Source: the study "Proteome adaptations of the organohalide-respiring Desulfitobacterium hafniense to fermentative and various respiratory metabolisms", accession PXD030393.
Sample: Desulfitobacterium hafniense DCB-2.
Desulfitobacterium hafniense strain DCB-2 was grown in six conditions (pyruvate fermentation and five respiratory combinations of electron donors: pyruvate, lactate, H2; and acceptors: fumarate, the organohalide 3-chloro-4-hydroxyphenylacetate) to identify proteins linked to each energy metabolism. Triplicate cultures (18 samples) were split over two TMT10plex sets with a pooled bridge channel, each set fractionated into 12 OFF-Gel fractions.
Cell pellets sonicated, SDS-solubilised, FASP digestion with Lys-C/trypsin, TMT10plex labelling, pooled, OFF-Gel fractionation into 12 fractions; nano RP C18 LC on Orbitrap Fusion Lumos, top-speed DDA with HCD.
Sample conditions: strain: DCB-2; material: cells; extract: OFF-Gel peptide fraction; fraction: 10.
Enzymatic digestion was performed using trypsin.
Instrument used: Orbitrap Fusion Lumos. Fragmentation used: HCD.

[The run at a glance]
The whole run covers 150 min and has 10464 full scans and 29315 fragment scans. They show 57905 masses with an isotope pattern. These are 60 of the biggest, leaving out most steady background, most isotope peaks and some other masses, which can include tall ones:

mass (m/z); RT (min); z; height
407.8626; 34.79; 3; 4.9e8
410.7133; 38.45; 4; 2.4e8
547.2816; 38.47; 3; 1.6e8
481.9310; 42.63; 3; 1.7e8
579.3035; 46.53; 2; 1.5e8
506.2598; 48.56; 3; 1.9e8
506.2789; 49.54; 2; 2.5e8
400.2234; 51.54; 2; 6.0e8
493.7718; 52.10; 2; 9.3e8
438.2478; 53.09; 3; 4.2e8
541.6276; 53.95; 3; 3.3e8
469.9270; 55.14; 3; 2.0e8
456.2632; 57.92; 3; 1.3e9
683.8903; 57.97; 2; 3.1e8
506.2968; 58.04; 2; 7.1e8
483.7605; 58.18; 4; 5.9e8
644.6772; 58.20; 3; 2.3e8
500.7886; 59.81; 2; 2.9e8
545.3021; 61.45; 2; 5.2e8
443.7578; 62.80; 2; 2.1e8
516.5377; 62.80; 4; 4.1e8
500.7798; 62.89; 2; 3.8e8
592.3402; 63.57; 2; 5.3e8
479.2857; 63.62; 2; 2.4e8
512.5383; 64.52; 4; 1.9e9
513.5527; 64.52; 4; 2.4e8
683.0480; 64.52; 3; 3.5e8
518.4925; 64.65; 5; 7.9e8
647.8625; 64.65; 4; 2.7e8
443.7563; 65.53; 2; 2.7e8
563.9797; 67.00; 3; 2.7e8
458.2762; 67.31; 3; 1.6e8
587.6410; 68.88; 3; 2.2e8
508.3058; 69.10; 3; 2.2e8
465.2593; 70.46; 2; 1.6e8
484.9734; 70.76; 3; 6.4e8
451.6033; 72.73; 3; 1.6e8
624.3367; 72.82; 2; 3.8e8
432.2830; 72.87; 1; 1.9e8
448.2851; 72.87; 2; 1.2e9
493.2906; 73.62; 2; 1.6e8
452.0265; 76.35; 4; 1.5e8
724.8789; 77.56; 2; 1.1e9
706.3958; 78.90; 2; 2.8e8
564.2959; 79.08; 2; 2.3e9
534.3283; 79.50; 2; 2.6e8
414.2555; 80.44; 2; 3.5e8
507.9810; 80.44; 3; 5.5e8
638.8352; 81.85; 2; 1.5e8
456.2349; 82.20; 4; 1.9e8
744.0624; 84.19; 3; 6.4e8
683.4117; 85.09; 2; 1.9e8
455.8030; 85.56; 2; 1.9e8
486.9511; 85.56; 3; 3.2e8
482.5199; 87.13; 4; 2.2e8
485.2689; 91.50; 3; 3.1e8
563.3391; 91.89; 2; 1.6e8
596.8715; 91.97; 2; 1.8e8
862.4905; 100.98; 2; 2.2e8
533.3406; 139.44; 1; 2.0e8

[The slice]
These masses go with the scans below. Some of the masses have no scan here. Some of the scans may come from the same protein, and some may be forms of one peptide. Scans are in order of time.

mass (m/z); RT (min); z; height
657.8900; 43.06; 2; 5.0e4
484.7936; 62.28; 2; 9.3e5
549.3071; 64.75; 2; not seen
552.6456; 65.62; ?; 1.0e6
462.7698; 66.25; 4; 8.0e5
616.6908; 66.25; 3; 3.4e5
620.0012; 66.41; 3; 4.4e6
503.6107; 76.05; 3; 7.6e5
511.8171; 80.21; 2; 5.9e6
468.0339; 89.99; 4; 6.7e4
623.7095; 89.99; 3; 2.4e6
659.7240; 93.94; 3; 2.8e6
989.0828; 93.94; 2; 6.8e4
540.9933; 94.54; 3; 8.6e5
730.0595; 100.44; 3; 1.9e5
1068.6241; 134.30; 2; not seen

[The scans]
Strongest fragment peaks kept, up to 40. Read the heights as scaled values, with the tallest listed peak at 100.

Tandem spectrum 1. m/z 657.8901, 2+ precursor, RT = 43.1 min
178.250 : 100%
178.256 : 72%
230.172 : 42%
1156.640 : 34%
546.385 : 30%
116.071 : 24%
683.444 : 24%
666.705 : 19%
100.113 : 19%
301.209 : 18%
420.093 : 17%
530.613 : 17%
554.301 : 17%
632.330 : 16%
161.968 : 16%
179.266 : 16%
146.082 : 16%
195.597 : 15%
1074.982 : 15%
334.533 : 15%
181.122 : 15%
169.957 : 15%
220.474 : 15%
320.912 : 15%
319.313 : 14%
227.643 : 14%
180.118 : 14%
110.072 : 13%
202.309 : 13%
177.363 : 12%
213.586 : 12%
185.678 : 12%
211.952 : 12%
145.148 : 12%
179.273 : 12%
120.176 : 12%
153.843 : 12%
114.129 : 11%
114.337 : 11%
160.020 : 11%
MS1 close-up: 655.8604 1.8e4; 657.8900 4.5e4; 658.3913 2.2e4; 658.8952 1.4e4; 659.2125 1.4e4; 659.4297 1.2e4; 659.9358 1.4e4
Fragment ions: -
Likeliest peptide: no reliable match

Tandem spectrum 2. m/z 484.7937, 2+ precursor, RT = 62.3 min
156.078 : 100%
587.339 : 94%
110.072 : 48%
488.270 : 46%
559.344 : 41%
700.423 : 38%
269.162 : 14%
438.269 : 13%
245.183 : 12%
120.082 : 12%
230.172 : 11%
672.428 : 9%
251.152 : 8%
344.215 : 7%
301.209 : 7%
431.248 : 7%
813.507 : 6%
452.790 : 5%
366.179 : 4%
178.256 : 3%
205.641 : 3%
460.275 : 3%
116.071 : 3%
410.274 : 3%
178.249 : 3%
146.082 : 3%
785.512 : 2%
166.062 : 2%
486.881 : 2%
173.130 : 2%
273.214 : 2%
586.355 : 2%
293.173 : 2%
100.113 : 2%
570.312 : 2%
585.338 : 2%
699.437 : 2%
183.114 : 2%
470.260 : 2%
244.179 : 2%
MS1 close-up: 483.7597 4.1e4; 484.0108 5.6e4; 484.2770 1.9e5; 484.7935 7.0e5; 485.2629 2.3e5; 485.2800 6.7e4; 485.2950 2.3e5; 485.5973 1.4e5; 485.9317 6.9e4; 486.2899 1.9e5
Fragment ions: {"156.078": "y1 +H", "269.162": "y2 +L", "344.215": "b1 +(+229.16)-N", "431.248": "b2 +S", "488.270": "b3 +G", "587.339": "b4 +V", "700.423": "b5 +I", "813.507": "b6 +L", "251.152": "y2-H2O", "470.260": "b3-H2O", "570.312": "b4-NH3", "460.275": "a3", "559.344": "a4", "672.428": "a5", "785.512": "a6", "110.072": "imm H", "230.172": "cleaved tag"}
Likeliest peptide: (+229.16)-NSGVILH (prob. 0.99)
Source protein: Capsule synthesis protein CapA domain-containing protein (Dhaf_0820, B8FWZ7)

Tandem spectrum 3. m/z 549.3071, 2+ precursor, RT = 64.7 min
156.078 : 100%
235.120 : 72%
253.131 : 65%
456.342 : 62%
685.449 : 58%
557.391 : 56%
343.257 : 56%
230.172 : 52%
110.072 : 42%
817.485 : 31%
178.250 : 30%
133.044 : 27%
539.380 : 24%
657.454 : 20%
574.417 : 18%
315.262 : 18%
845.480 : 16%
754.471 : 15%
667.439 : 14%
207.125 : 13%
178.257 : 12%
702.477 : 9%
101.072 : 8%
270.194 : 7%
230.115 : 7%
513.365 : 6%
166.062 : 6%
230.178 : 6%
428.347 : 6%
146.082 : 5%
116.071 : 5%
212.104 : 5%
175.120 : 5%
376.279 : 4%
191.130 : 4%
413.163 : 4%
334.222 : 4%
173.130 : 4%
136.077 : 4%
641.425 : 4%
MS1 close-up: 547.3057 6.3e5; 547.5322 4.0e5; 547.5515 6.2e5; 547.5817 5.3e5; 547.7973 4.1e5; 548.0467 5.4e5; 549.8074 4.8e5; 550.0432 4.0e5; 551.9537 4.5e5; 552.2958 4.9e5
Fragment ions: {"156.078": "y1 +H", "253.131": "y2 +P", "413.163": "y3 +C(+57.02)", "343.257": "b1 +(+229.16)-I", "456.342": "b2 +I", "557.391": "b3 +T", "685.449": "b4 +Q", "845.480": "b5 +C(+57.02)", "235.120": "y2-H2O", "539.380": "b3-H2O", "667.439": "b4-H2O", "315.262": "a1", "428.347": "a2", "657.454": "a4", "817.485": "a5", "212.104": "int. TQ-H2O", "230.115": "int. TQ", "101.072": "imm Q", "110.072": "imm H", "133.044": "imm C(cam)", "230.172": "cleaved tag"}
Likeliest peptide: (+229.16)-IITQC(+57.02)PH (prob. 0.50); or (+229.16)-ILTQC(+57.02)PH (prob. 0.50)
These differ only by I and L, which have the same mass.
Source protein: 4Fe-4S ferredoxin-type domain-containing protein (Dhaf_4528, B8FWN1)

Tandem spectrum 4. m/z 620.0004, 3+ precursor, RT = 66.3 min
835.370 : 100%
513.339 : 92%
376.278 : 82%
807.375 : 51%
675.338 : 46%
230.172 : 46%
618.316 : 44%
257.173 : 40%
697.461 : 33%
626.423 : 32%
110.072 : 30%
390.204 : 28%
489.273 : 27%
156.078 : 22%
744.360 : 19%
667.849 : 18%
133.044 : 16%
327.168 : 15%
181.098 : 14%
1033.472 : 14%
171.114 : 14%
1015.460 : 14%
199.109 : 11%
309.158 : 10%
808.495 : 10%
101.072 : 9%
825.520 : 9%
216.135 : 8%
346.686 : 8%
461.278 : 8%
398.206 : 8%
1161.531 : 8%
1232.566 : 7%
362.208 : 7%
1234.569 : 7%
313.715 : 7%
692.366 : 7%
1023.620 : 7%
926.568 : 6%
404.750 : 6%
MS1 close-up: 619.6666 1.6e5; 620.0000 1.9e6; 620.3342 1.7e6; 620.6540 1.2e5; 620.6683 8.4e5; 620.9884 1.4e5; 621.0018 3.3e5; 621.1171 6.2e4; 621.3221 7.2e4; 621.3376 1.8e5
Fragment ions: {"376.278": "y1 +K(+229.16)", "513.339": "y2 +H", "257.173": "y2++", "626.423": "y3 +L", "313.715": "y3++", "697.461": "y4 +A", "825.520": "y5 +Q", "926.568": "y6 +T", "1023.620": "y7 +P", "390.204": "b1 +(+229.16)-C(+57.02)", "489.273": "b2 +V", "618.316": "b3 +E", "675.338": "b4 +G", "835.370": "b5 +C(+57.02)", "1033.472": "b7 +PT", "1161.531": "b8 +Q", "1232.566": "b9 +A", "808.495": "y5-NH3", "404.750": "y5-NH3++", "1015.460": "b7-H2O", "362.208": "a1", "461.278": "a2", "807.375": "a5", "171.114": "int. PT-CO", "181.098": "int. PT-H2O", "199.109": "int. PT", "309.158": "int. PTQ-H2O", "327.168": "int. PTQ", "398.206": "int. PTQA", "101.072": "imm Q", "110.072": "imm H", "133.044": "imm C(cam)", "230.172": "cleaved tag"}
Likeliest peptide: (+229.16)-C(+57.02)VEGC(+57.02)PTQALHK(+229.16) (prob. 0.99)
Source protein: Dimethylsulfoxide reductase, chain B (Dhaf_1949, B8FR74)

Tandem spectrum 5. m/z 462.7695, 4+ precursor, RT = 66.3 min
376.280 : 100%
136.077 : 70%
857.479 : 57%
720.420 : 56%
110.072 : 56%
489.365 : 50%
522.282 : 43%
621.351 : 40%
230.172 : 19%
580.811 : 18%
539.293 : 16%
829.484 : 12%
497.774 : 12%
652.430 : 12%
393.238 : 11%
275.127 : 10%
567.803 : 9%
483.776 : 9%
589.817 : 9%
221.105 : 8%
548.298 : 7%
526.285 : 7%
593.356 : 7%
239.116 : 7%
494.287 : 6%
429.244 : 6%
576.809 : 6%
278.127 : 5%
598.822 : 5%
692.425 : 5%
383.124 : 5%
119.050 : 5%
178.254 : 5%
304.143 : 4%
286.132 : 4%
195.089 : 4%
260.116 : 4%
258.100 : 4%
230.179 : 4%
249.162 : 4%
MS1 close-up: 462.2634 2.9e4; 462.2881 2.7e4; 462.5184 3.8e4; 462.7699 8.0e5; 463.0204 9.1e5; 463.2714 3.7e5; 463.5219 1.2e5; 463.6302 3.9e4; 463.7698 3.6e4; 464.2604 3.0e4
Fragment ions: {"376.280": "y1 +K(+229.16)", "489.365": "y2 +L", "652.430": "y3 +Y", "393.238": "b1 +(+229.16)-Y", "522.282": "b2 +E", "621.351": "b3 +V", "720.420": "b4 +V", "857.479": "b5 +H", "429.244": "b5++", "497.774": "b6++ +H", "548.298": "b7++ +T", "598.822": "b8++ +T", "539.293": "b7-H2O++", "589.817": "b8-H2O++", "494.287": "a2", "593.356": "a3", "692.425": "a4", "829.484": "a5", "221.105": "int. HT-H2O", "239.116": "int. HT", "275.127": "int. HH", "110.072": "imm H", "136.077": "imm Y", "230.172": "cleaved tag"}
Likeliest peptide: (+229.16)-YEVVHHTTYLK(+229.16) (prob. 0.99)
Source protein: 4Fe-4S ferredoxin-type domain-containing protein (Dhaf_4528, B8FWN1)

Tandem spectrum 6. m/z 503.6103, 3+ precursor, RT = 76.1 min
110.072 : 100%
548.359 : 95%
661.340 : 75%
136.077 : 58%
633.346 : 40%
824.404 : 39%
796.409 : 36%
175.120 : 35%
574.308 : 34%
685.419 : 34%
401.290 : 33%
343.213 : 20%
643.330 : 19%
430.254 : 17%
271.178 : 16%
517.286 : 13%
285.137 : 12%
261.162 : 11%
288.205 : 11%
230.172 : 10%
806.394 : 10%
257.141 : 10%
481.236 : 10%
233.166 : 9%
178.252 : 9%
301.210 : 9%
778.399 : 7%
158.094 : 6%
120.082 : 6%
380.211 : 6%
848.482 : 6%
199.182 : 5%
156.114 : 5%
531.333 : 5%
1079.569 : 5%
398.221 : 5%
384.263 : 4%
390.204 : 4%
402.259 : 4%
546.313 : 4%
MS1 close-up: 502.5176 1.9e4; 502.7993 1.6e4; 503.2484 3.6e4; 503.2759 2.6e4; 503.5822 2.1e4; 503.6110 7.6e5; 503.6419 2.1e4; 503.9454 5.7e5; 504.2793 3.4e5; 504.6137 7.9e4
Fragment ions: {"175.120": "y1 +R", "288.205": "y2 +I", "401.290": "y3 +L", "548.359": "y4 +F", "685.419": "y5 +H", "343.213": "y5++", "848.482": "y6 +Y", "1079.569": "y9 +SGS", "301.210": "b1 +(+229.16)-A", "430.254": "b2 +E", "517.286": "b3 +S", "574.308": "b4 +G", "661.340": "b5 +S", "824.404": "b6 +Y", "481.236": "b7++ +H", "158.094": "y1-NH3", "271.178": "y2-NH3", "384.263": "y3-NH3", "531.333": "y4-NH3", "643.330": "b5-H2O", "806.394": "b6-H2O", "402.259": "a2", "546.313": "a4", "633.346": "a5", "796.409": "a6", "233.166": "int. FL-CO", "257.141": "int. HF-CO", "261.162": "int. FL", "285.137": "int. HF", "398.221": "int. HFL", "110.072": "imm H", "120.082": "imm F", "136.077": "imm Y", "230.172": "cleaved tag"}
Likeliest peptide: (+229.16)-AESGSYHFLIR (prob. 0.99)
Source protein: Succinate dehydrogenase (Or fumarate reductase) cytochrome b subunit, b558 family (Dhaf_0743, B8FW21)

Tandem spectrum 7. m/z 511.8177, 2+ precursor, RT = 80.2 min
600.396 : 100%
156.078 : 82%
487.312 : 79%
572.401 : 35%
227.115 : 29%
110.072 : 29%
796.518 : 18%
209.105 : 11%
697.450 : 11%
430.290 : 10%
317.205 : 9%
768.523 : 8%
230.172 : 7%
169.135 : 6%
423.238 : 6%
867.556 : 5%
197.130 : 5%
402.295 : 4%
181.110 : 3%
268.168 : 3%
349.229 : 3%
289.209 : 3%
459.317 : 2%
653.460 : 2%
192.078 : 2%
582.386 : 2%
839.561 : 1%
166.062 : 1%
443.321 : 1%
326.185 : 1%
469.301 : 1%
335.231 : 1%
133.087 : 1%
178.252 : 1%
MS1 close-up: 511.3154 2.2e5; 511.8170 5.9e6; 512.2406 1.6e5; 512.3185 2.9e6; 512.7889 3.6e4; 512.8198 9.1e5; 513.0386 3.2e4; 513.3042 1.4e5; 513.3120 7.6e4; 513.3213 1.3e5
Fragment ions: {"156.078": "y1 +H", "227.115": "y2 +A", "326.185": "y3 +V", "423.238": "y4 +P", "317.205": "b1 +(+229.16)-S", "430.290": "b2 +L", "487.312": "b3 +G", "600.396": "b4 +I", "697.450": "b5 +P", "796.518": "b6 +V", "867.556": "b7 +A", "209.105": "y2-H2O", "469.301": "b3-H2O", "582.386": "b4-H2O", "289.209": "a1", "402.295": "a2", "459.317": "a3", "572.401": "a4", "768.523": "a6", "839.561": "a7", "169.135": "int. PV-CO", "197.130": "int. PV", "268.168": "int. GIP", "110.072": "imm H", "230.172": "cleaved tag"}
Likeliest peptide: (+229.16)-SLGIPVAH (prob. 0.99)
Source protein: Periplasmic binding protein (Dhaf_3249, B8G1L5)

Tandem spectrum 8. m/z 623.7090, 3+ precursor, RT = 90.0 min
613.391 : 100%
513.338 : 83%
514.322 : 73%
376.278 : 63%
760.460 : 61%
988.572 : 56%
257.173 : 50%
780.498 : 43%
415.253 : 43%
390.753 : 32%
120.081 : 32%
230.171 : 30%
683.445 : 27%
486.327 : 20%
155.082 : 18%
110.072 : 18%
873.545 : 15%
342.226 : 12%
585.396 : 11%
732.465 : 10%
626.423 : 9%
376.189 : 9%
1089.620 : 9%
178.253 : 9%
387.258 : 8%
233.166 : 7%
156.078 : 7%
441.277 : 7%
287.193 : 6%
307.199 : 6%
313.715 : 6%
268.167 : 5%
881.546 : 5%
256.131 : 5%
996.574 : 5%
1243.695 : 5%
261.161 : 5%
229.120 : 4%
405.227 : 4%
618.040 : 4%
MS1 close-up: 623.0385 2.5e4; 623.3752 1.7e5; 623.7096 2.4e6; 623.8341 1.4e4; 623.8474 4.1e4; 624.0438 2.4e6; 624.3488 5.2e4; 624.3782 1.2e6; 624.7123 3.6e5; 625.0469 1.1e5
Fragment ions: {"376.278": "y1 +K(+229.16)", "513.338": "y2 +H", "257.173": "y2++", "626.423": "y3 +I", "313.715": "y3++", "683.445": "y4 +G", "342.226": "y4++", "780.498": "y5 +P", "390.753": "y5++", "881.546": "y6 +T", "441.277": "y6++", "996.574": "y7 +D", "287.193": "b1 +(+229.16)-G", "415.253": "b2 +Q", "514.322": "b3 +V", "613.391": "b4 +V", "760.460": "b5 +F", "873.545": "b6 +L", "988.572": "b7 +D", "1089.620": "b8 +T", "1243.695": "b10 +PG", "387.258": "a2", "486.327": "a3", "585.396": "a4", "732.465": "a5", "618.040": "precursor-NH3+++", "155.082": "int. PG", "229.120": "int. LD", "233.166": "int. FL-CO", "256.131": "int. TPG", "261.161": "int. FL", "268.167": "int. PGI", "376.189": "int. FLD", "405.227": "int. PGIH", "110.072": "imm H", "120.081": "imm F", "230.171": "cleaved tag"}
Likeliest peptide: (+229.16)-GQVVFLDTPGIHK(+229.16) (prob. 0.99)
Source protein: GTPase Era (era, B8FUL0)

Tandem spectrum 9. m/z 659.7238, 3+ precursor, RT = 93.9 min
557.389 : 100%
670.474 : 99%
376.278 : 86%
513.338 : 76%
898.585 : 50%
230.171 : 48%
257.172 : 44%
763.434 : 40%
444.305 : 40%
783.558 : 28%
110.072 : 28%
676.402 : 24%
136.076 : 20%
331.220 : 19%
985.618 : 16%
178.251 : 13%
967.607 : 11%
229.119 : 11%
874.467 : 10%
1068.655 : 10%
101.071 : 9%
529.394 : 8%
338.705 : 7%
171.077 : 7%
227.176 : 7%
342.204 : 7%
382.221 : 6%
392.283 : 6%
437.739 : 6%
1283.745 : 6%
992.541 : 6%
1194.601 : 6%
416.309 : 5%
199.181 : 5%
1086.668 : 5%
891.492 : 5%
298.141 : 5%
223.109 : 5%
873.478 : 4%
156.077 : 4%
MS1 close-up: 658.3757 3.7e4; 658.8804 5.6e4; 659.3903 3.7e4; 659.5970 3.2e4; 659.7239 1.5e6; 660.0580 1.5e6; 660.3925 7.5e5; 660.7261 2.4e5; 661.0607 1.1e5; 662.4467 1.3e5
Fragment ions: {"376.278": "y1 +K(+229.16)", "513.338": "y2 +H", "257.172": "y2++", "676.402": "y3 +Y", "338.705": "y3++", "763.434": "y4 +S", "382.221": "y4++", "891.492": "y5 +Q", "992.541": "y6 +T", "1194.601": "y8 +DS", "331.220": "b1 +(+229.16)-T", "444.305": "b2 +L", "557.389": "b3 +L", "670.474": "b4 +L", "783.558": "b5 +L", "898.585": "b6 +D", "985.618": "b7 +S", "1086.668": "b8 +T", "873.478": "y5-H2O", "874.467": "y5-NH3", "437.739": "y5-NH3++", "967.607": "b7-H2O", "1068.655": "b8-H2O", "1283.745": "b10-H2O", "416.309": "a2", "529.394": "a3", "199.181": "int. LL-CO", "227.176": "int. LL", "229.119": "int. LD", "342.204": "int. LLD", "101.071": "imm Q", "110.072": "imm H", "136.076": "imm Y", "230.171": "cleaved tag"}
Likeliest peptide: (+229.16)-TLLLLDSTQSYHK(+229.16) (prob. 0.99)
Source protein: Arsenite-activated ATPase ArsA (Dhaf_1189, B8G132)

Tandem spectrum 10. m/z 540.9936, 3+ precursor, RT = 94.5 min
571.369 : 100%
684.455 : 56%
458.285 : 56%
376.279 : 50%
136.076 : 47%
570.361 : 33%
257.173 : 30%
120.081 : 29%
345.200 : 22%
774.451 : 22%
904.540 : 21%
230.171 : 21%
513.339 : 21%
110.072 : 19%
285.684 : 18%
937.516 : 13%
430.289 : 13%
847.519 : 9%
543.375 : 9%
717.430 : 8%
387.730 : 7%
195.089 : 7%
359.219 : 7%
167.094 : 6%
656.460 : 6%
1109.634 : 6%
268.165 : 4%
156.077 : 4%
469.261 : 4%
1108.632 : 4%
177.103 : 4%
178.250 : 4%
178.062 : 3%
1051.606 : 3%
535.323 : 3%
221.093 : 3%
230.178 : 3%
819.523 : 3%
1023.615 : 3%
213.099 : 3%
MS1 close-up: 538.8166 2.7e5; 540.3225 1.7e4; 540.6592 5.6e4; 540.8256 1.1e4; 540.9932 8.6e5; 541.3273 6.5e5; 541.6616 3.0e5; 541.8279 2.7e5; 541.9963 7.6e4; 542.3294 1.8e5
Fragment ions: {"376.279": "y1 +K(+229.16)", "513.339": "y2 +H", "257.173": "y2++", "570.361": "y3 +G", "285.684": "y3++", "717.430": "y4 +F", "359.219": "y4++", "774.451": "y5 +G", "387.730": "y5++", "937.516": "y6 +Y", "469.261": "y6++", "345.200": "b1 +(+229.16)-D", "458.285": "b2 +I", "571.369": "b3 +I", "684.455": "b4 +I", "847.519": "b5 +Y", "904.540": "b6 +G", "1051.606": "b7 +F", "1108.632": "b8 +G", "430.289": "a2", "543.375": "a3", "656.460": "a4", "819.523": "a5", "1023.615": "a7", "167.094": "int. GH-CO", "195.089": "int. GH", "221.093": "int. YG", "110.072": "imm H", "120.081": "imm F", "136.076": "imm Y", "230.171": "cleaved tag"}
Likeliest peptide: (+229.16)-DIIIYGFGHK(+229.16) (prob. 0.99)
Source protein: 4Fe-4S ferredoxin-type domain-containing protein (Dhaf_4528, B8FWN1)

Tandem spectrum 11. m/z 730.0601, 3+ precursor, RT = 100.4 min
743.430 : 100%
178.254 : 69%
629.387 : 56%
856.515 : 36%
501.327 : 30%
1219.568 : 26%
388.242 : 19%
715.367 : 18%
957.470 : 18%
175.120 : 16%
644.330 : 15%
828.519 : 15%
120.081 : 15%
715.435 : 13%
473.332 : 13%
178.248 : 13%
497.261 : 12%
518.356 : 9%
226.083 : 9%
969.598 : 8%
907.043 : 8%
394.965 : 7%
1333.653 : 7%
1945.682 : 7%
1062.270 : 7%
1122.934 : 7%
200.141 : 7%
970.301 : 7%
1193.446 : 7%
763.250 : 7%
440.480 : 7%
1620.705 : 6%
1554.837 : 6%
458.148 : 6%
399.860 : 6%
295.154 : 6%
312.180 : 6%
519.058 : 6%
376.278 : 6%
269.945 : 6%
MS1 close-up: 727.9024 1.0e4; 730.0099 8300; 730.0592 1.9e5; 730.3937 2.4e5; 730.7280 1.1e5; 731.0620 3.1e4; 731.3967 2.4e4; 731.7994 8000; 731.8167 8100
Fragment ions: {"175.120": "y1 +R", "312.180": "y2 +H", "497.261": "y4 +AN", "644.330": "y5 +F", "715.367": "y6 +A", "957.470": "y8 +NQ", "1219.568": "y10 +FD", "388.242": "b2 +(+229.16)-GT", "501.327": "b3 +L", "629.387": "b4 +Q", "743.430": "b5 +N", "856.515": "b6 +L", "969.598": "b7 +I", "295.154": "y2-NH3", "473.332": "a3", "715.435": "a5", "828.519": "a6", "120.081": "imm F"}
Likeliest peptide: (+229.16)-GTLQNLIFDNQAFANHR (prob. 0.99)
Source protein: 4Fe-4S ferredoxin iron-sulfur binding domain protein (Dhaf_2122, B8FS20)

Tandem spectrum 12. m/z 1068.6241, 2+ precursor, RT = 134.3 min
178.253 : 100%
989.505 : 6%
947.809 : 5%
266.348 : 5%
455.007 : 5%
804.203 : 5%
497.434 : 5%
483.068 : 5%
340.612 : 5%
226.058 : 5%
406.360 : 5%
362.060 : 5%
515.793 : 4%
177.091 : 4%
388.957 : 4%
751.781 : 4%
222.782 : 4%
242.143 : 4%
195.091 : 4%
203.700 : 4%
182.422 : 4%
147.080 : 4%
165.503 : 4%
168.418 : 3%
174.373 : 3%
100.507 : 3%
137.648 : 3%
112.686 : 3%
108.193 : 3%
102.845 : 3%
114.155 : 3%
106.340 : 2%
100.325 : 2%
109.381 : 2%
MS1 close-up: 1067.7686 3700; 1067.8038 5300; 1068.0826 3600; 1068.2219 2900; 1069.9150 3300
Fragment ions: -
Likeliest peptide: not identified

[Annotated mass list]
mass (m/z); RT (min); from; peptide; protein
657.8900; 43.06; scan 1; no label; -
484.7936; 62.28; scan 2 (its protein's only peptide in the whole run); (+229.16)-NSGVILH; Capsule synthesis protein CapA domain-containing protein (B8FWZ7) (rests on one peptide)
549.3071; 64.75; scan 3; (+229.16)-IITQC(+57.02)PH (I or L uncertain); 4Fe-4S ferredoxin-type domain-containing protein (B8FWN1)
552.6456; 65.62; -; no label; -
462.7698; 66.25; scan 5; (+229.16)-YEVVHHTTYLK(+229.16); 4Fe-4S ferredoxin-type domain-containing protein (B8FWN1)
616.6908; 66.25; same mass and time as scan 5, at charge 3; (+229.16)-YEVVHHTTYLK(+229.16); 4Fe-4S ferredoxin-type domain-containing protein (B8FWN1)
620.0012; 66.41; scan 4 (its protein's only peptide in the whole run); (+229.16)-C(+57.02)VEGC(+57.02)PTQALHK(+229.16); Dimethylsulfoxide reductase, chain B (B8FR74) (rests on one peptide)
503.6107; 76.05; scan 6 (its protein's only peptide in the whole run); (+229.16)-AESGSYHFLIR; Succinate dehydrogenase (Or fumarate reductase) cytochrome b subunit, b558 family (B8FW21) (rests on one peptide)
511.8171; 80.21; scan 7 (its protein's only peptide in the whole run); (+229.16)-SLGIPVAH; Periplasmic binding protein (B8G1L5) (rests on one peptide)
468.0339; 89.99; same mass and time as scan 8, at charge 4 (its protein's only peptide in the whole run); (+229.16)-GQVVFLDTPGIHK(+229.16); era (rests on one peptide)
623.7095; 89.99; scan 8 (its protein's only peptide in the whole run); (+229.16)-GQVVFLDTPGIHK(+229.16); era (rests on one peptide)
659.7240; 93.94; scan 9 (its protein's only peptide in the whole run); (+229.16)-TLLLLDSTQSYHK(+229.16); Arsenite-activated ATPase ArsA (B8G132) (rests on one peptide)
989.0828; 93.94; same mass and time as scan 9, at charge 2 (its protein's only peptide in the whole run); (+229.16)-TLLLLDSTQSYHK(+229.16); Arsenite-activated ATPase ArsA (B8G132) (rests on one peptide)
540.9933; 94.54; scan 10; (+229.16)-DIIIYGFGHK(+229.16); 4Fe-4S ferredoxin-type domain-containing protein (B8FWN1)
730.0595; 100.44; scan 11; (+229.16)-GTLQNLIFDNQAFANHR; 4Fe-4S ferredoxin iron-sulfur binding domain protein (B8FS20)
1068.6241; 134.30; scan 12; no label; -

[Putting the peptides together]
- Scans 3, 5 and 10: 3 peptides of 4Fe-4S ferredoxin-type domain-containing protein (Dhaf_4528, B8FWN1). These scans cover residues 57-66, 527-533 and 549-559 of its 694 residues.